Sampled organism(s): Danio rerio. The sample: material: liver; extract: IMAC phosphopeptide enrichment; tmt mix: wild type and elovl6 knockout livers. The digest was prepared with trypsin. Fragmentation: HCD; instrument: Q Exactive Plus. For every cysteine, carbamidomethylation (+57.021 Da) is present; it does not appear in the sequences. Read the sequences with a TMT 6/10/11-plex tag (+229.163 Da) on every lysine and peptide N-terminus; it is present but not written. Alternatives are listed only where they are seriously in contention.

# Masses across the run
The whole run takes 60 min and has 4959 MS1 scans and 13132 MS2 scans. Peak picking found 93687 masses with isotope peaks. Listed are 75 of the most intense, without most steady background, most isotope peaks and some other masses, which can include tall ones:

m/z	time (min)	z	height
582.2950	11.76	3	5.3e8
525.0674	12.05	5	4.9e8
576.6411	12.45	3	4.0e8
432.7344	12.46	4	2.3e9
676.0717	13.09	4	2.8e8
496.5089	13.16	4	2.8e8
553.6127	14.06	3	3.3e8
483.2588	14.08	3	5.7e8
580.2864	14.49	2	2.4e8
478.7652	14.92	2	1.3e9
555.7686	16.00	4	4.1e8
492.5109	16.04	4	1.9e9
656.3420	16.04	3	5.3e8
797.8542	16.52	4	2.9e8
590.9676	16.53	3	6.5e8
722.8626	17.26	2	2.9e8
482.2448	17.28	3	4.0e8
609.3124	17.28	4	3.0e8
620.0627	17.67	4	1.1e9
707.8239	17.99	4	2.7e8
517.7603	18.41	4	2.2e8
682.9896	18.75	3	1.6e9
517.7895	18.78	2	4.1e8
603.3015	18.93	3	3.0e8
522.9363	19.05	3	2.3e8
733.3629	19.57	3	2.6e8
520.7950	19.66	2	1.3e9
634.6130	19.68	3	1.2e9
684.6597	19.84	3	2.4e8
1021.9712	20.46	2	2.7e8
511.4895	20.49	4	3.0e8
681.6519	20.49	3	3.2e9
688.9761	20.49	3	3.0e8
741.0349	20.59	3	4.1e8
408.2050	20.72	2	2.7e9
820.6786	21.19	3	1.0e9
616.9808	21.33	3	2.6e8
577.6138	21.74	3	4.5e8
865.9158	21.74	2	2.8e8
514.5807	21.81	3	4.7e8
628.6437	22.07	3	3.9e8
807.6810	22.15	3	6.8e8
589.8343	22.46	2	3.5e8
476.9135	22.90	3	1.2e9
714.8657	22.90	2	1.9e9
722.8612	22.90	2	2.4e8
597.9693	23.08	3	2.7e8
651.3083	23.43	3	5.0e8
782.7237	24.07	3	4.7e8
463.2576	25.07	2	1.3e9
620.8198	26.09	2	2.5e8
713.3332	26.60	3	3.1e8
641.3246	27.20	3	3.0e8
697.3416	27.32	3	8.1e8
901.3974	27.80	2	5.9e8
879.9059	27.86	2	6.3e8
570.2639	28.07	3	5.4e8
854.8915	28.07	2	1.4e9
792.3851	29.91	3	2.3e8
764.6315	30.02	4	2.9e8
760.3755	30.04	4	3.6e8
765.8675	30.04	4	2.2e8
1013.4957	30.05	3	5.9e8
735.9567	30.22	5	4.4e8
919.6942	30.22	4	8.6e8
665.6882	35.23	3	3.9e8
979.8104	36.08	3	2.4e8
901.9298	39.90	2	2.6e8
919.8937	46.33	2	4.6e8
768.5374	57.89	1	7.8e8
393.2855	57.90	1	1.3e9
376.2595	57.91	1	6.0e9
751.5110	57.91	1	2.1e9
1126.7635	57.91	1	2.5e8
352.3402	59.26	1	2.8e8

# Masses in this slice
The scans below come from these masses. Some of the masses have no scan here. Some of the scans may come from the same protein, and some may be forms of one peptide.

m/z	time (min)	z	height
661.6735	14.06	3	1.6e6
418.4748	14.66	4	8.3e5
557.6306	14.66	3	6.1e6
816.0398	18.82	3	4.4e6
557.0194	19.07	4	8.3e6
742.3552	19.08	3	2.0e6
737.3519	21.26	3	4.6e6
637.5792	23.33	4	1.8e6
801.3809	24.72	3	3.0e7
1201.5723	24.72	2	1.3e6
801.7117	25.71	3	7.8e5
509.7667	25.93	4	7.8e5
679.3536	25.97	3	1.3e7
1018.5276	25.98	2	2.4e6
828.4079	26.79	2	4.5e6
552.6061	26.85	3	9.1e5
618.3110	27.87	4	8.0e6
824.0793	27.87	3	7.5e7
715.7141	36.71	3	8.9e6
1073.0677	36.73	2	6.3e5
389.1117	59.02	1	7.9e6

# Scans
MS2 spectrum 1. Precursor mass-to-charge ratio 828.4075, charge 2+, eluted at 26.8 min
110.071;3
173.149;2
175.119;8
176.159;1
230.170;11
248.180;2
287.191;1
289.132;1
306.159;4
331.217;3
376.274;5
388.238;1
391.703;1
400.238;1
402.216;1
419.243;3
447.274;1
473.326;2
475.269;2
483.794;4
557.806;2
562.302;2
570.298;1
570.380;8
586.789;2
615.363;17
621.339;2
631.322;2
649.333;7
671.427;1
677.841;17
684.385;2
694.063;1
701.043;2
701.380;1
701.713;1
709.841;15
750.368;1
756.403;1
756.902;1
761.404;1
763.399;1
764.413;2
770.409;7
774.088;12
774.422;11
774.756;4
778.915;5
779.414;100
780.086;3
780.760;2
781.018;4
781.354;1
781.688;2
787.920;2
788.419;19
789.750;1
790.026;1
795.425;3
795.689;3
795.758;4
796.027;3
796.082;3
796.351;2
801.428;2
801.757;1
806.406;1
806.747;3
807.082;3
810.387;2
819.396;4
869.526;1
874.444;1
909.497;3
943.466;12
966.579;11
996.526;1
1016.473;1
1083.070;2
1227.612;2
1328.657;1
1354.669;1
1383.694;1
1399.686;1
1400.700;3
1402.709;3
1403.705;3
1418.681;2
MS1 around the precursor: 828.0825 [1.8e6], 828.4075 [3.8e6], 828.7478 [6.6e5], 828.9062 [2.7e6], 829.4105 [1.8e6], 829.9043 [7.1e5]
Sequences that fit:
  TGSSSPQS(+79.97)PVLMR 0.99
Source protein: Actin filament-associated protein 1 (afap1, A0A8M9PMC5)
Identified fragments:
779.414  precursor-H3PO4²⁺
615.363  y5
943.466  b8-H3PO4
230.170  cleaved tag
175.119  y1
649.333  b5
306.159  y2
819.396  precursor-H2O²⁺
909.497  y8-H3PO4
331.217  b1
419.243  y3
1227.612  y12-H3PO4
475.269  b3
631.322  b5-H2O
684.385  y6-H3PO4
562.302  b4
621.339  a5
874.444  b7
402.216  y3-NH3
996.526  y9-H3PO4
289.132  y2-NH3
388.238  b2
447.274  a3

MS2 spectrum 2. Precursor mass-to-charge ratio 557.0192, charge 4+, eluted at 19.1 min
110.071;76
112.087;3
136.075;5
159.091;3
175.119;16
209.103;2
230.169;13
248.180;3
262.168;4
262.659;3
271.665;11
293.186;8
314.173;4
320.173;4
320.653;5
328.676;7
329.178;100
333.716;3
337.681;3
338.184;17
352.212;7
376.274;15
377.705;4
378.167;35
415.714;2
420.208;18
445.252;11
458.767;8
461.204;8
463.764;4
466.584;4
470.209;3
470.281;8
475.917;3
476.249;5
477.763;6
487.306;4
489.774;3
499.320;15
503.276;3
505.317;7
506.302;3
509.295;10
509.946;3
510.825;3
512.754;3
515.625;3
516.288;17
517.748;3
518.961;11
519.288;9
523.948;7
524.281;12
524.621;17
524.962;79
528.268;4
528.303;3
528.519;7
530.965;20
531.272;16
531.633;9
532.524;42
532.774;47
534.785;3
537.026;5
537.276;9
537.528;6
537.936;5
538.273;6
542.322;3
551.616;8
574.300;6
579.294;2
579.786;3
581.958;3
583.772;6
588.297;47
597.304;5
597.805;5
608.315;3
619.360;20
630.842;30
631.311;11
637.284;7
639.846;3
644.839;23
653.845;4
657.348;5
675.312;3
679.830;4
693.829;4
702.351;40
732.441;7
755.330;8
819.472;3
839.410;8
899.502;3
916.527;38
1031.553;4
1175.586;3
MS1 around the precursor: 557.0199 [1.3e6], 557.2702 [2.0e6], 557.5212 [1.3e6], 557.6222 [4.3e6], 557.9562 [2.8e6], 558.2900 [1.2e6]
Sequences that fit:
  HRWPT(+79.97)GDNIHADNQVR 0.99
Source protein: Pumilio homolog 1 (pum1, S6B5C2)
Identified fragments:
110.071  Imm-H
532.774  precursor-H3PO4⁴⁺ isotope
588.297  b8-H3PO4²⁺
532.524  precursor-H3PO4⁴⁺
702.351  y6
644.839  b9-H3PO4²⁺
420.208  y7²⁺
516.288  y4
531.272  b7-H3PO4²⁺
175.119  y1
230.169  cleaved tag
445.252  b5-H3PO4²⁺
631.311  y5
839.410  y7
505.317  b2-H2O
637.284  b8²⁺
262.168  b2²⁺
693.829  b9²⁺
159.091  Imm-W
112.087  Imm-R-NH3
506.302  b2-NH3
1175.586  b8-H3PO4

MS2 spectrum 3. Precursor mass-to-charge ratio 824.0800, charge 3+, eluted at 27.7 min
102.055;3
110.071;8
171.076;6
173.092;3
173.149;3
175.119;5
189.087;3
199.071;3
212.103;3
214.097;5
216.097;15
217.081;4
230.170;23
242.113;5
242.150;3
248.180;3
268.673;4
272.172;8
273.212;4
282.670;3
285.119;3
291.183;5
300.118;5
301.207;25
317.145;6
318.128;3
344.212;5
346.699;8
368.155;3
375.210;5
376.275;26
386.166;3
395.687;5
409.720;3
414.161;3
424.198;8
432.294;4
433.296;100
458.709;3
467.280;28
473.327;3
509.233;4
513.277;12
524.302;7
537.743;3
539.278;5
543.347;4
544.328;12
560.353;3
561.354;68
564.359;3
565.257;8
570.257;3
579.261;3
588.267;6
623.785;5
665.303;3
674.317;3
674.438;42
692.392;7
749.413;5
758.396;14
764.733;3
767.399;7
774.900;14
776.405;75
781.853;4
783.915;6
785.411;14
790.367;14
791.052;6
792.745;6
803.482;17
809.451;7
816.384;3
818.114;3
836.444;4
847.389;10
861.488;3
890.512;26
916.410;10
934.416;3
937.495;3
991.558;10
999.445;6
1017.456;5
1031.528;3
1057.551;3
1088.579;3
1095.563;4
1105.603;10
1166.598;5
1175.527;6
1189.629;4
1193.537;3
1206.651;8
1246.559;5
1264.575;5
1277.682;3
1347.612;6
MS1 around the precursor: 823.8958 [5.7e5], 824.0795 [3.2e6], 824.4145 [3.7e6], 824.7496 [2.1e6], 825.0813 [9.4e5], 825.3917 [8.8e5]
Sequences that fit:
  APS(+79.97)PQGSTGTATNTSELQGK 0.99
Source protein: polynucleotide adenylyltransferase (papola, Q5SNY2)
Identified fragments:
433.296  y2
561.354  y3
674.438  y4
467.280  b3-H3PO4
890.512  y6
376.275  y1
301.207  b1
230.170  cleaved tag
803.482  y5
216.097  int TN
790.367  b5
544.328  y3-NH3
991.558  y7
916.410  b7-H2O
847.389  b6
1105.603  y8
1206.651  y9
565.257  b3
692.392  b5-H3PO4
1175.527  b10-H2O
171.076  int ST-H2O
317.145  int TNT
1347.612  b12-H2O
1264.575  b11
300.118  int TSE-H2O
1246.559  b11-H2O
749.413  b6-H3PO4
1017.456  b8-H2O
1166.598  b11-H3PO4
273.212  a1
1095.563  b10-H3PO4
836.444  b7-H3PO4
217.081  int SE
543.347  y3-H2O
1189.629  y9-NH3
1088.579  y8-NH3
937.495  b8-H3PO4
934.416  b7
199.071  int SE-H2O
1193.537  b10
173.092  int TA
242.150  int LQ
1277.682  y10
189.087  int ST
318.128  int TSE
102.055  Imm-E

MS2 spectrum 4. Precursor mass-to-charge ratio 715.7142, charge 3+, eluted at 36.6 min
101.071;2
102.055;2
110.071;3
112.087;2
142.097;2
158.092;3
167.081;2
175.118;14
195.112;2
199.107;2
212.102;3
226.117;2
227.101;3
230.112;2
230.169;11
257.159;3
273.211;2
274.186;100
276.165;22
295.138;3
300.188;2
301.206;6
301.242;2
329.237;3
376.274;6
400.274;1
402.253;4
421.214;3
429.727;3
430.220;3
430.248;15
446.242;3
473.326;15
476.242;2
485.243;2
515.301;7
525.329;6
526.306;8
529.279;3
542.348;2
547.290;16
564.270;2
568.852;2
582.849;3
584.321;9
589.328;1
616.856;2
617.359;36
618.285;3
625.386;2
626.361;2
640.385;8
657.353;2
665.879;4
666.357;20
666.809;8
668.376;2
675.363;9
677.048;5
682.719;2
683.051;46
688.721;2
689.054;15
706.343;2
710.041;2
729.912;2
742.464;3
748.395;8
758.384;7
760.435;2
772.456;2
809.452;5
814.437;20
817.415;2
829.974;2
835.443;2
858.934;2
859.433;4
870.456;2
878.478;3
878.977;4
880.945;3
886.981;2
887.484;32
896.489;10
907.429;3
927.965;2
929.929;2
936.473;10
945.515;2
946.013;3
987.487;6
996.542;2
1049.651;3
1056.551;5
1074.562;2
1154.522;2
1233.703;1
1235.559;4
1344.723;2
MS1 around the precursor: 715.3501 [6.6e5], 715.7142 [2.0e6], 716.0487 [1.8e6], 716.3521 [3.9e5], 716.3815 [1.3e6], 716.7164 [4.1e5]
Sequences that fit:
  AEPLPTGRLS(+79.97)PQISDVR 0.99
Source protein: Uncharacterized protein isoform X1 (zgc:91944, A0ACD6B6K7)
Identified fragments:
274.186  y2
683.051  precursor-H3PO4³⁺
617.359  b10-H3PO4²⁺
887.484  b15-H3PO4²⁺
814.437  y7
430.248  b2
175.118  y1
230.169  cleaved tag
936.473  b15²⁺
526.306  b8²⁺
640.385  b4
301.206  b1
809.452  y15-H3PO4²⁺
665.879  b11-H3PO4²⁺
402.253  a2
257.159  y2-NH3
227.101  int EP
158.092  y1-NH3
582.849  b9²⁺
273.211  a1
199.107  int PT
710.041  precursor-NH3³⁺
101.071  Imm-Q
476.242  y4
927.965  b15-NH3²⁺
996.542  y9-H3PO4
112.087  Imm-R-NH3
226.117  int PQ
835.443  b13²⁺
230.112  y4-NH3²⁺
195.112  y3²⁺
102.055  Imm-E
729.912  b12-H3PO4²⁺
829.974  b14-H3PO4²⁺
589.328  y5
1233.703  b10-H3PO4

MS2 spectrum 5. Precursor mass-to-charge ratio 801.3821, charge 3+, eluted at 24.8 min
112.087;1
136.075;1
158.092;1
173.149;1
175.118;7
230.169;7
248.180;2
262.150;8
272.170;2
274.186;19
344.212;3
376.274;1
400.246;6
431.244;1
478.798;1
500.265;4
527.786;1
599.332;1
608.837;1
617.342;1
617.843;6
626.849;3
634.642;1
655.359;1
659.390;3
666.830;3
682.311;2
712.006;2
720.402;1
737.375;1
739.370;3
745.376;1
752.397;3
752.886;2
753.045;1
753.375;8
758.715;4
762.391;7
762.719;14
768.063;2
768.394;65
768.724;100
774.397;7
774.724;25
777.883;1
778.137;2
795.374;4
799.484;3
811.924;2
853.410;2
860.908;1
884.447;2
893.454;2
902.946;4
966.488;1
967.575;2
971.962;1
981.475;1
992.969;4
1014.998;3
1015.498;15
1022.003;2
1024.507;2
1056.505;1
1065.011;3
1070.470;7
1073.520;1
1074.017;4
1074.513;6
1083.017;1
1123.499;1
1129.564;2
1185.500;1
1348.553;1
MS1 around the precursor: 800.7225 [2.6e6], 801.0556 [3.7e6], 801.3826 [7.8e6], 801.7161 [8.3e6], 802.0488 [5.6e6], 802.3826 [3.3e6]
Sequences that fit:
  NSS(+79.97)VKYDASTEYQESR 0.95
Source protein: Ras-associated and pleckstrin homology domains-containing protein 1b isoform 1 (raph1b, A0A8M3AQ39)
Identified fragments:
768.724  precursor-H3PO4³⁺
262.150  y2
230.169  cleaved tag
1070.470  y9
175.118  y1
617.843  b7-H3PO4²⁺
500.265  b3-H3PO4
902.946  y13²⁺
795.374  precursor-H2O³⁺
666.830  b7²⁺
344.212  b1
682.311  y5
811.924  b11-H3PO4²⁺
853.410  y12²⁺
893.454  b12-H3PO4²⁺
1022.003  b14-H3PO4²⁺
112.087  Imm-R-NH3
158.092  y1-NH3
527.786  b5²⁺
478.798  b5-H3PO4²⁺
1185.500  y10
1348.553  y11
136.075  Imm-Y
431.244  b2
599.332  b4-H3PO4
860.908  b11²⁺

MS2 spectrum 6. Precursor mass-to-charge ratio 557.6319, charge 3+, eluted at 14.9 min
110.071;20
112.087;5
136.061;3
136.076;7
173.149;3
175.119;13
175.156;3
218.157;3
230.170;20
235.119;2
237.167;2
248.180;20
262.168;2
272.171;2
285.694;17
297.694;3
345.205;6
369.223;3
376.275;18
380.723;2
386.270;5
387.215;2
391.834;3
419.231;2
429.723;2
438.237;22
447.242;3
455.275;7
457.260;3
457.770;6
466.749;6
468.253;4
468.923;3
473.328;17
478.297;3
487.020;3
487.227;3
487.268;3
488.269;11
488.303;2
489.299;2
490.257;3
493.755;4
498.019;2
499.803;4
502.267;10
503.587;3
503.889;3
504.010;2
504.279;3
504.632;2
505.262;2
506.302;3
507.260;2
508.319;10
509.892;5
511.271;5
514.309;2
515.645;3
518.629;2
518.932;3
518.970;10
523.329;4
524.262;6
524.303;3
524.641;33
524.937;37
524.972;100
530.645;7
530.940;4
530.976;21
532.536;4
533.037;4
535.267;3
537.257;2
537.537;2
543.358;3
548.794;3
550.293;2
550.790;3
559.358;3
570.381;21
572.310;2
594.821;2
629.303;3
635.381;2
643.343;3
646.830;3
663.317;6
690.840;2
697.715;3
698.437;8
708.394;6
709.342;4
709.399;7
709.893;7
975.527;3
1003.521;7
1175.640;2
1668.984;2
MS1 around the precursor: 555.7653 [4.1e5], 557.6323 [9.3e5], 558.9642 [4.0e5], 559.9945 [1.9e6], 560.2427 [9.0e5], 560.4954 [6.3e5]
Sequences that fit:
  RHPS(+79.97)ADGAPPK 0.99
Source protein: Retinoblastoma-binding protein 5 (rbbp5, A0A8M2BFL1)
Identified fragments:
524.972  precursor-H3PO4³⁺
438.237  b6-H3PO4²⁺
570.381  y3
230.170  cleaved tag
110.071  Imm-H
376.275  y1
285.694  y3²⁺
473.328  y2
502.267  b8-H3PO4²⁺
698.437  y5
1003.521  b8-H3PO4
345.205  b4-H3PO4²⁺
466.749  b7-H3PO4²⁺
112.087  Imm-R-NH3
386.270  b1
523.329  b2
506.302  b2-NH3
487.227  b6²⁺
550.790  b9-H3PO4²⁺
235.119  int HP
237.167  y2²⁺
380.723  b5-H3PO4²⁺
262.168  b2²⁺

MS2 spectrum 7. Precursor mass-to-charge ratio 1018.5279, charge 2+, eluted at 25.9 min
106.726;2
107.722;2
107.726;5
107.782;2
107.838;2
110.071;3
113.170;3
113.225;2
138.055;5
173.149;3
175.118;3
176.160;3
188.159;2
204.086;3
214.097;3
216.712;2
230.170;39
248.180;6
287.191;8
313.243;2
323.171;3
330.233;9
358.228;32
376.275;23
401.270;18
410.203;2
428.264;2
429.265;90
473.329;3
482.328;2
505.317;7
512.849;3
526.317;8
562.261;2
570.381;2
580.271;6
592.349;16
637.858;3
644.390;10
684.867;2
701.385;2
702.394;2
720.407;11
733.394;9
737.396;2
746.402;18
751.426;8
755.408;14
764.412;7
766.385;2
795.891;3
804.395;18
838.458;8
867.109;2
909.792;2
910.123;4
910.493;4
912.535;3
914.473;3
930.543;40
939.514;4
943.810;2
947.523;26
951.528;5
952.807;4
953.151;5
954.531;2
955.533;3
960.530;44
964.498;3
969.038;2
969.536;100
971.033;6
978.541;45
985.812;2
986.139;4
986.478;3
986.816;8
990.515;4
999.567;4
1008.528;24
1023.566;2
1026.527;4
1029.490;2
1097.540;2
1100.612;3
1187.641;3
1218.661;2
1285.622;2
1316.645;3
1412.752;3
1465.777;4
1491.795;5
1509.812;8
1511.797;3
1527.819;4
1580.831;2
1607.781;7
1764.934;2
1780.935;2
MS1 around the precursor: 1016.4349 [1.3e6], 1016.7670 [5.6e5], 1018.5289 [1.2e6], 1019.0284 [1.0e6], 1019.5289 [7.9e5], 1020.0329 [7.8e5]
Sequences that fit:
  GAAPPQSTS(+79.97)PIQSEK 0.99
Source protein: polynucleotide adenylyltransferase (papola, Q5SNY2)
Identified fragments:
969.536  precursor-H3PO4²⁺
429.265  b3
930.543  y6
230.170  cleaved tag
358.228  b2
1008.528  b9-H3PO4
376.275  y1
401.270  a3
804.395  y12²⁺
592.349  y3
755.408  y12-H3PO4²⁺
720.407  y4
330.233  a2
1509.812  y12-H3PO4
526.317  b4
287.191  b1
838.458  b7
751.426  b6
1607.781  y12
505.317  y2
999.567  y7-H3PO4
939.514  b8
1412.752  y11-H3PO4
1100.612  y8-H3PO4
1187.641  y9-H3PO4
912.535  y6-H2O
323.171  int PPQ
1316.645  b11
702.394  y4-H2O
1097.540  y7
1218.661  b11-H3PO4
1285.622  y9
410.203  int PPQS
1580.831  y13-H3PO4

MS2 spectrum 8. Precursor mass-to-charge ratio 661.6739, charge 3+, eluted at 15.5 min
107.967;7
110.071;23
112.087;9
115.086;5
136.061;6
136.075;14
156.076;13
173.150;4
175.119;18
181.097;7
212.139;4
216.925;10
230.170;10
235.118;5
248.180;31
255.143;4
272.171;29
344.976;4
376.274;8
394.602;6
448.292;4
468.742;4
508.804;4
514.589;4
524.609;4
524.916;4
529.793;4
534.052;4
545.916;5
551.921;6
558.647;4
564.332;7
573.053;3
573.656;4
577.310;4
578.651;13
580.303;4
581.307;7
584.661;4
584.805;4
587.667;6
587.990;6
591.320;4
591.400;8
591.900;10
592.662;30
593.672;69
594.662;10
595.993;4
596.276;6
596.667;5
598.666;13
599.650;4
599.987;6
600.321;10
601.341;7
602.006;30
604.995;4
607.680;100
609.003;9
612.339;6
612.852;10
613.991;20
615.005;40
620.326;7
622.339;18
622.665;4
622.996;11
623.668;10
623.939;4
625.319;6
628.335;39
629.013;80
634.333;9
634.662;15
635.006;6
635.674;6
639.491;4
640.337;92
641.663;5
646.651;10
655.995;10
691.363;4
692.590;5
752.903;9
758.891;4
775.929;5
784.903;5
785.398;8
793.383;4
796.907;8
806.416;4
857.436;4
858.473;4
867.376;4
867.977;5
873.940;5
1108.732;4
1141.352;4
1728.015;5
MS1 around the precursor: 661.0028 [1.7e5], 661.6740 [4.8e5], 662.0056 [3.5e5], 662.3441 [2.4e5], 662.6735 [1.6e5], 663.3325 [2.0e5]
Sequences that fit: none found

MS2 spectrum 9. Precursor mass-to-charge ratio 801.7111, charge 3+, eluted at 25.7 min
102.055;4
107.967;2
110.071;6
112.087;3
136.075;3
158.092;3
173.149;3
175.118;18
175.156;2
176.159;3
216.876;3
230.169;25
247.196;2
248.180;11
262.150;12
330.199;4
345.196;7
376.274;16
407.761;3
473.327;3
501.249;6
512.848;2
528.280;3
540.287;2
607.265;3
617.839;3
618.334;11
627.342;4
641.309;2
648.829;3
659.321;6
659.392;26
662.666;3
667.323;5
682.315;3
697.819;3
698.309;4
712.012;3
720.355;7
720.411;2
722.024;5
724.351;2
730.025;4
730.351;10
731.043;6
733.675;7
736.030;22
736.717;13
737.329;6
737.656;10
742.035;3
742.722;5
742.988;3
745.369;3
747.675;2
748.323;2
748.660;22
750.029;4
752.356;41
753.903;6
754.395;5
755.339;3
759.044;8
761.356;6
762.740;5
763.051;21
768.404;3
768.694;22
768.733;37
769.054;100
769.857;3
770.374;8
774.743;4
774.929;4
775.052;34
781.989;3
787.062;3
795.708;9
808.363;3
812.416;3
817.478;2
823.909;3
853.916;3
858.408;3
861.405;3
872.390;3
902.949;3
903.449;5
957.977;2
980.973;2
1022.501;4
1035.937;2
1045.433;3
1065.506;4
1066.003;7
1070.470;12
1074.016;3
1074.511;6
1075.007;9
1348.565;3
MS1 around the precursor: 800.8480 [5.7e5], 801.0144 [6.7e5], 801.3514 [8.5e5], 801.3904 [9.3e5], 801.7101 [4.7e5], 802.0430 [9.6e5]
Relative to scan 5, the neutral mass is about 0.99 Da heavier. The peaks in common include that scan's y1, y2, y5, y9, y11 and y13²⁺. Moved by the same mass, divided by the ion's charge: that scan's b1 to 345.196, b5²⁺ to 528.280, b7²⁺ to 667.323, b11²⁺ to 861.405.
Sequences that fit:
  N(+0.98)S(+79.97)SVKYDASTEYQESR 0.65
  anything else 0.35
Source protein: Ras-associated and pleckstrin homology domains-containing protein 1b isoform 1 (raph1b, A0A8M3AQ39), if the peptide is right
Identified fragments:
769.054  precursor-H3PO4³⁺
230.169  cleaved tag
175.118  y1
262.150  y2
1070.470  y9
618.334  b7-H3PO4²⁺
795.708  precursor-H2O³⁺
345.196  b1
1066.003  b15-H3PO4²⁺
501.249  b3-H3PO4
667.323  b7²⁺
903.449  y13²⁺ isotope
102.055  Imm-E
1022.501  b14-H3PO4²⁺
136.075  Imm-Y
528.280  b5²⁺
902.949  y13²⁺
112.087  Imm-R-NH3
812.416  b11-H3PO4²⁺
1348.565  y11
682.315  y5
861.405  b11²⁺
158.092  y1-NH3
980.973  y15-H3PO4²⁺
957.977  b13-H3PO4²⁺

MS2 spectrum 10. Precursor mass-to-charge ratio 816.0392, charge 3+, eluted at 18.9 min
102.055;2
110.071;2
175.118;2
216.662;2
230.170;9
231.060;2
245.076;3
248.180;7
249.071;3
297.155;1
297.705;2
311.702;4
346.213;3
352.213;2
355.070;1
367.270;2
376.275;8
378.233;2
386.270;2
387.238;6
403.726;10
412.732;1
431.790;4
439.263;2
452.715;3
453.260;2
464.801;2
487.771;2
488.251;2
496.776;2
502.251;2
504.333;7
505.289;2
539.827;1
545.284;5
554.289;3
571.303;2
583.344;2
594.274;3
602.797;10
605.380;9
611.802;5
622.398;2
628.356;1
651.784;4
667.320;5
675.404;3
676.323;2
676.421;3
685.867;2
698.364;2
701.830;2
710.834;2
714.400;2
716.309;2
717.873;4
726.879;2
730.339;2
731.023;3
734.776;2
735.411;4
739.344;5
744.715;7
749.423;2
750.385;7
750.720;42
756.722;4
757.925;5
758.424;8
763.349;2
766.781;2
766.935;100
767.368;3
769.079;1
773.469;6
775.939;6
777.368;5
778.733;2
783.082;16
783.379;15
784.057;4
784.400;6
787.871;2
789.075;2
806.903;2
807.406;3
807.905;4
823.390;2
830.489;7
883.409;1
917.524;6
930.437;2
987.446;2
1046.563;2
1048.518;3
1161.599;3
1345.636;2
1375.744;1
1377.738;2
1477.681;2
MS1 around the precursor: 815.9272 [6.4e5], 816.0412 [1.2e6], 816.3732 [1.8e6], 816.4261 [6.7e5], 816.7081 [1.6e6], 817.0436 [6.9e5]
Sequences that fit:
  RVHS(+79.97)DVS(+79.97)DDESGPATQK 0.98
Source protein: Rho GTPase-activating protein 5 (arhgap5, F1R372)
Identified fragments:
783.379  precursor-H3PO4³⁺
403.726  b5-H3PO4²⁺
230.170  cleaved tag
605.380  y3
376.275  y1
504.333  y2
830.489  y6
773.469  y5
917.524  y7
387.238  y5²⁺
651.784  b9-H3PO4²⁺
311.702  b3²⁺
676.421  y4
1161.599  y9
452.715  b5²⁺
594.274  b8-H3PO4²⁺
346.213  b4-H3PO4²⁺
1046.563  y8
386.270  b1
102.055  Imm-E
622.398  b3
716.309  b10-H3PO4²⁺
378.233  y5-H2O²⁺
110.071  Imm-H
453.260  b6-H3PO4²⁺
1345.636  y11-H3PO4
502.251  b6²⁺

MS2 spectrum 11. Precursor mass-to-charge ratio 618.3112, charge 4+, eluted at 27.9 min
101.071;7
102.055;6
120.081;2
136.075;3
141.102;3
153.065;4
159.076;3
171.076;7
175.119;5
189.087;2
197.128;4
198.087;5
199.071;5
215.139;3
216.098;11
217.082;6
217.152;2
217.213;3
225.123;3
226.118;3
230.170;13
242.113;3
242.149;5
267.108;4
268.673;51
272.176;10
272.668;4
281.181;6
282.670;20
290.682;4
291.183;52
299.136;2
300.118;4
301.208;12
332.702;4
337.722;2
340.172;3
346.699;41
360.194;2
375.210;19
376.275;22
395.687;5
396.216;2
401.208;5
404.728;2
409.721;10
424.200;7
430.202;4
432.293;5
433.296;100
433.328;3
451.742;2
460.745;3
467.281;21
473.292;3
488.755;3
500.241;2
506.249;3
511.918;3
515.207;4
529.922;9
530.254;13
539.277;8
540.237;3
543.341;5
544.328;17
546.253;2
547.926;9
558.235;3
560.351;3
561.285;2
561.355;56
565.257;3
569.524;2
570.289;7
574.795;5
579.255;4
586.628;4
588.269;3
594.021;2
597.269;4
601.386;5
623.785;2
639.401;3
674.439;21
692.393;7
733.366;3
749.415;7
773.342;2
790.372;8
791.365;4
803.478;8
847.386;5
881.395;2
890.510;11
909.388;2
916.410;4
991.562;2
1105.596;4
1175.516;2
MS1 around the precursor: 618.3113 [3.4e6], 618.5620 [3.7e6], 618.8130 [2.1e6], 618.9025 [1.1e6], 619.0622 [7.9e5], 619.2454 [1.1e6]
Same neutral mass as scan 3, in a different charge state and at about the same time. Shared peaks include that scan's y1, y2, y3, y4, y5, y6, y7 and y8.
Sequences that fit:
  APS(+79.97)PQGSTGTATNTSELQGK 0.99
Source protein: polynucleotide adenylyltransferase (papola, Q5SNY2)
Identified fragments:
433.296  y2
561.355  y3
376.275  y1
674.439  y4
467.281  b3-H3PO4
544.328  y3-NH3
230.170  cleaved tag
301.208  b1
890.510  y6
790.372  b5
803.478  y5
101.071  Imm-Q
749.415  b6-H3PO4
692.393  b5-H3PO4
102.055  Imm-E
281.181  y3²⁺
847.386  b6
543.341  y3-H2O
272.668  y3-NH3²⁺
916.410  b7-H2O
1105.596  y8
565.257  b3
217.152  y2²⁺
773.342  b5-NH3
1175.516  b10-H2O
991.562  y7
337.722  y4²⁺

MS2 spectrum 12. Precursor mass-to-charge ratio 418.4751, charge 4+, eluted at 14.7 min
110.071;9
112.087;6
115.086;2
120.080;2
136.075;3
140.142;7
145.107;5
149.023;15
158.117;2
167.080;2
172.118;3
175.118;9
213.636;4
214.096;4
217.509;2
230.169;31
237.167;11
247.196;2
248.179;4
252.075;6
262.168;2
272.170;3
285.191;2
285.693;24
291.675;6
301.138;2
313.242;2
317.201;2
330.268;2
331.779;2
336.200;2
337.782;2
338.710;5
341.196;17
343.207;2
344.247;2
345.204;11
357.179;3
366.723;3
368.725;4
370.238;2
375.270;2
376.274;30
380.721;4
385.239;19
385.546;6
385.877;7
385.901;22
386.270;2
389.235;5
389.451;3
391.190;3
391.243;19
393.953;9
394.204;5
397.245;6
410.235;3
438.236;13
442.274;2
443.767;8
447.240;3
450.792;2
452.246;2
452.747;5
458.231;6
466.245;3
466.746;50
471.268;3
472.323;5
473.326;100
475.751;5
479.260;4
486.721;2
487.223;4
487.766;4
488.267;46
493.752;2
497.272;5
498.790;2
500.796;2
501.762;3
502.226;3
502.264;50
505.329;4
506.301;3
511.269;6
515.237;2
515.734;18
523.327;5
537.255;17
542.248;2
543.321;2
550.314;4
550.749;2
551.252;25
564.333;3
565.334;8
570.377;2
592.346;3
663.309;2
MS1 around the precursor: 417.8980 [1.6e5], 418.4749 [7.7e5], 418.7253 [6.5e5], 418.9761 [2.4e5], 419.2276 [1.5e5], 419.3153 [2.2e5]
Same neutral mass as scan 6, in a different charge state and at about the same time. Recurring here: that scan's b2, b2²⁺, b6²⁺, y1, y2, y2²⁺, y3 and y3²⁺.
Sequences that fit:
  RHPS(+79.97)ADGAPPK 0.99
Source protein: Retinoblastoma-binding protein 5 (rbbp5, A0A8M2BFL1)
Identified fragments:
473.326  y2
466.746  b7-H3PO4²⁺
502.264  b8-H3PO4²⁺
230.169  cleaved tag
376.274  y1
551.252  b8²⁺
285.693  y3²⁺
515.734  b7²⁺
438.236  b6-H3PO4²⁺
345.204  b4-H3PO4²⁺
237.167  y2²⁺
110.071  Imm-H
112.087  Imm-R-NH3
523.327  b2
487.223  b6²⁺
380.721  b5-H3PO4²⁺
506.301  b2-NH3
570.377  y3
262.168  b2²⁺
542.248  b8-H2O²⁺
386.270  b1

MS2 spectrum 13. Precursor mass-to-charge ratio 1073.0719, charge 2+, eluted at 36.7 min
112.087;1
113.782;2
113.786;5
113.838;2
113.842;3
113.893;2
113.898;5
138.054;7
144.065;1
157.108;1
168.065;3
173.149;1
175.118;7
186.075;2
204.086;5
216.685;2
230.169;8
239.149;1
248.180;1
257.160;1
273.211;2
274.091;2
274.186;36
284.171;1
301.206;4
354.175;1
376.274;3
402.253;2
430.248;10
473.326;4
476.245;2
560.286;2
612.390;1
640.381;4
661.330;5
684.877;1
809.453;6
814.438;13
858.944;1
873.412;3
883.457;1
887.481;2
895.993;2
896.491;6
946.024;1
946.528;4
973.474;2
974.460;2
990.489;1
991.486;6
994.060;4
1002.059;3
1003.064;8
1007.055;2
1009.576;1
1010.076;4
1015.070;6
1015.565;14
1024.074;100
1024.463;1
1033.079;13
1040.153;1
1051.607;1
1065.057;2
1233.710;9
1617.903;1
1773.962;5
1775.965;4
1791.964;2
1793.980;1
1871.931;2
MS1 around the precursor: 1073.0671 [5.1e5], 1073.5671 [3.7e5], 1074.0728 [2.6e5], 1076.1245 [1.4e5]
Same neutral mass as scan 4, in a different charge state and at about the same time. Recurring here: scan 4's b1, b2, b4, y1, y2, y4 and y7.
Sequences that fit:
  AEPLPTGRLS(+79.97)PQISDVR 0.99
Source protein: Uncharacterized protein isoform X1 (zgc:91944, A0ACD6B6K7)
Identified fragments:
1024.074  precursor-H3PO4²⁺
274.186  y2
814.438  y7
430.248  b2
1233.710  b10-H3PO4
230.169  cleaved tag
175.118  y1
809.453  y15-H3PO4²⁺
1773.962  b15-H3PO4
640.381  b4
301.206  b1
402.253  a2
476.245  y4
273.211  a1
1871.931  b15
887.481  b15-H3PO4²⁺
112.087  Imm-R-NH3
1051.607  b8
1617.903  y15-H3PO4
612.390  a4
257.160  y2-NH3
883.457  y8-H3PO4
157.108  y1-H2O

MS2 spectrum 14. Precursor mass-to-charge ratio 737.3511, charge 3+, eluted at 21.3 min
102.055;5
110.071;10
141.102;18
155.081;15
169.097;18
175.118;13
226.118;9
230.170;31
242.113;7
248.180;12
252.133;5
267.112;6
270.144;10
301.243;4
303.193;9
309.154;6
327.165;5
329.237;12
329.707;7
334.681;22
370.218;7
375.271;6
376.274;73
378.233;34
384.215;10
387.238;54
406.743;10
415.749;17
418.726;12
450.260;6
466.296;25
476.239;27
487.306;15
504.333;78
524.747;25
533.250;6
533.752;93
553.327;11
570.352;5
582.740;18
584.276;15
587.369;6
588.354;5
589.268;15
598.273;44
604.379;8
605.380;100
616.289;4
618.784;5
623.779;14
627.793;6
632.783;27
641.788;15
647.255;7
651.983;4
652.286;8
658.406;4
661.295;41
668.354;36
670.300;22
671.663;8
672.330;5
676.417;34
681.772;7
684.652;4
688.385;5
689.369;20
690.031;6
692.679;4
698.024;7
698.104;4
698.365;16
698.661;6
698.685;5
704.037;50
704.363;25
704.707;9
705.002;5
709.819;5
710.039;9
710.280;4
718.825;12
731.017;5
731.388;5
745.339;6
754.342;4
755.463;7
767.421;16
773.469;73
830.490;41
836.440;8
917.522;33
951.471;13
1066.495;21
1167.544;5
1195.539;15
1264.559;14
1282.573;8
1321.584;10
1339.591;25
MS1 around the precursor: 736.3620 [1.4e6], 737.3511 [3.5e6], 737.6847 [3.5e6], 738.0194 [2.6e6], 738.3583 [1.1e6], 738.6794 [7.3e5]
Compared with scan 10, this peptide measures about 236.06 Da lighter. Shared peaks include scan 10's y1, y2, y3, y4, y5, y5²⁺, y6 and y7. Moved by the same mass, divided by the ion's charge: scan 10's b5²⁺ to 334.681 (b4²⁺ here), b6²⁺ to 384.215 (b5²⁺ here).
Sequences that fit:
  VHSDVS(+79.97)DDESGPATQK 0.99
Source protein: Rho GTPase-activating protein 5 (arhgap5, F1R372)
Identified fragments:
605.380  y3
533.752  b8-H3PO4²⁺
504.333  y2
376.274  y1
773.469  y5
387.238  y5²⁺
598.273  b9-H3PO4²⁺
830.490  y6
668.354  b4
676.417  y4
378.233  y5-H2O²⁺
917.522  y7
230.170  cleaved tag
476.239  b7-H3PO4²⁺
466.296  b2
1339.591  b11-H3PO4
334.681  b4²⁺
670.300  b11-H3PO4²⁺
1066.495  b8-H3PO4
169.097  int PA
582.740  b8²⁺
141.102  int PA-CO
415.749  y6²⁺
767.421  b5
641.788  b10-H3PO4²⁺
1195.539  b9-H3PO4
155.081  int GP
487.306  y2-NH3
951.471  b7-H3PO4
718.825  b12-H3PO4²⁺
418.726  b6-H3PO4²⁺
329.237  b1
553.327  b3
406.743  y6-H2O²⁺
110.071  Imm-H
270.144  int PAT
384.215  b5²⁺
226.118  int GPA
303.193  y3²⁺
1282.573  b10-H3PO4
836.440  b6-H3PO4
242.113  int SGP
329.707  y4-H2O²⁺
755.463  y5-H2O
647.255  b9²⁺
681.772  b10-H2O²⁺
450.260  y7-H2O²⁺
587.369  y3-H2O
252.133  int PAT-H2O
327.165  int GPAT
588.354  y3-NH3
102.055  Imm-E
658.406  y4-H2O
710.280  b11-H2O²⁺
754.342  b13-H3PO4²⁺
301.243  a1

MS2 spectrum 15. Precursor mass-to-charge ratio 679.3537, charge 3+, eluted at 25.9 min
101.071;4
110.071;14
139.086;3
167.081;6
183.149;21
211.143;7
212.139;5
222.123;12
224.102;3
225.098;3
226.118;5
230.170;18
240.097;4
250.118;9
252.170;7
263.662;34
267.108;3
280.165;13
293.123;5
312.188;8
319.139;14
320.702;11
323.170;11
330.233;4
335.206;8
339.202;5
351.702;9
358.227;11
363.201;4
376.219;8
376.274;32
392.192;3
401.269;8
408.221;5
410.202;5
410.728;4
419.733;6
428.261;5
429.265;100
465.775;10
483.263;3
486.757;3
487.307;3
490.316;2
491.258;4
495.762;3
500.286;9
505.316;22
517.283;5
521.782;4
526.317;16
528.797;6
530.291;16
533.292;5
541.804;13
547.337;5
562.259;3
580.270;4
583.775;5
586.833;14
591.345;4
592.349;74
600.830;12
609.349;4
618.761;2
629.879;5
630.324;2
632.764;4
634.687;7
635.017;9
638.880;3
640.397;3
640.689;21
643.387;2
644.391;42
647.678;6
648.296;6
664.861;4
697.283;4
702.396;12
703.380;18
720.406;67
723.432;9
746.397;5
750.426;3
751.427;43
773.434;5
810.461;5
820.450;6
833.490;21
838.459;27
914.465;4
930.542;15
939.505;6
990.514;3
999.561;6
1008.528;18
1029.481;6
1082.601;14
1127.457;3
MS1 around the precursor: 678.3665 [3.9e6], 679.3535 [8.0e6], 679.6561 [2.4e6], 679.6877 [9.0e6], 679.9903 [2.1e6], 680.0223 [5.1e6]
The same neutral mass as scan 7, at another charge and at about the same time. Shared peaks include that scan's b6, b7, b8, y1, y2, y3, y4 and y6.
Sequences that fit:
  GAAPPQSTS(+79.97)PIQSEK 0.99
Source protein: polynucleotide adenylyltransferase (papola, Q5SNY2)
Identified fragments:
429.265  b3
592.349  y3
720.406  y4
751.427  b6
376.274  y1
838.459  b7
505.316  y2
833.490  y5
183.149  int PI-CO
703.380  y4-NH3
1008.528  b9-H3PO4
230.170  cleaved tag
526.317  b4
930.542  y6
702.396  y4-H2O
323.170  int PPQ
358.227  b2
465.775  y6²⁺
500.286  y7-H3PO4²⁺
351.702  y4-H2O²⁺
723.432  a6
401.269  a3
211.143  int PI
999.561  y7-H3PO4
820.450  b7-H2O
939.505  b8
810.461  a7
410.202  int PPQS
339.202  int PIQ
226.118  int PQ
101.071  Imm-Q
330.233  a2
487.307  y2-H2O

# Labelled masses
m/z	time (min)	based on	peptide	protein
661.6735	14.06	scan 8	no label	-
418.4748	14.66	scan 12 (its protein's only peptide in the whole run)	RHPS(+79.97)ADGAPPK	rbbp5 (rests on one peptide)
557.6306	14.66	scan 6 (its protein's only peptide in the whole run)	RHPS(+79.97)ADGAPPK	rbbp5 (rests on one peptide)
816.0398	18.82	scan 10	RVHS(+79.97)DVS(+79.97)DDESGPATQK	arhgap5
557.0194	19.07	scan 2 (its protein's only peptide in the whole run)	HRWPT(+79.97)GDNIHADNQVR	pum1 (rests on one peptide)
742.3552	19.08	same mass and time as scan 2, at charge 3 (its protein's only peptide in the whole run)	HRWPT(+79.97)GDNIHADNQVR	pum1 (rests on one peptide)
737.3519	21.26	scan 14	VHSDVS(+79.97)DDESGPATQK	arhgap5
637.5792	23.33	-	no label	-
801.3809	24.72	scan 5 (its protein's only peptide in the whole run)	NSS(+79.97)VKYDASTEYQESR	raph1b (rests on one peptide)
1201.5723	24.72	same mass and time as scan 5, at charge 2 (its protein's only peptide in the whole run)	NSS(+79.97)VKYDASTEYQESR	raph1b (rests on one peptide)
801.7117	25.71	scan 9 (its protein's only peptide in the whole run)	N(+0.98)S(+79.97)SVKYDASTEYQESR (uncertain)	raph1b, if the peptide is right (rests on one peptide)
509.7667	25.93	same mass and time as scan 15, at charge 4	GAAPPQSTS(+79.97)PIQSEK	papola
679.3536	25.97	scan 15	GAAPPQSTS(+79.97)PIQSEK	papola
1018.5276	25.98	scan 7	GAAPPQSTS(+79.97)PIQSEK	papola
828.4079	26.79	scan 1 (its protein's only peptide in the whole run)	TGSSSPQS(+79.97)PVLMR	afap1 (rests on one peptide)
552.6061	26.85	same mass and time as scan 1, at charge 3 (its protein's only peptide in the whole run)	TGSSSPQS(+79.97)PVLMR	afap1 (rests on one peptide)
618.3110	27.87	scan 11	APS(+79.97)PQGSTGTATNTSELQGK	papola
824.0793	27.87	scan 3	APS(+79.97)PQGSTGTATNTSELQGK	papola
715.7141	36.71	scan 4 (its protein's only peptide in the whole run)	AEPLPTGRLS(+79.97)PQISDVR	Uncharacterized protein isoform X1 (A0ACD6B6K7) (rests on one peptide)
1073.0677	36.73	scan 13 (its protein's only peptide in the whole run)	AEPLPTGRLS(+79.97)PQISDVR	Uncharacterized protein isoform X1 (A0ACD6B6K7) (rests on one peptide)
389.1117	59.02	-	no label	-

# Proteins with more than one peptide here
- Scans 3, 7, 11 and 15: 2 peptides of polynucleotide adenylyltransferase (papola, Q5SNY2). These scans cover residues 547-566 and 591-605 of its 723 residues.
- Scans 10 and 14: 2 peptides of Rho GTPase-activating protein 5 (arhgap5, F1R372). These scans cover residues 1169-1185 of its 1502 residues.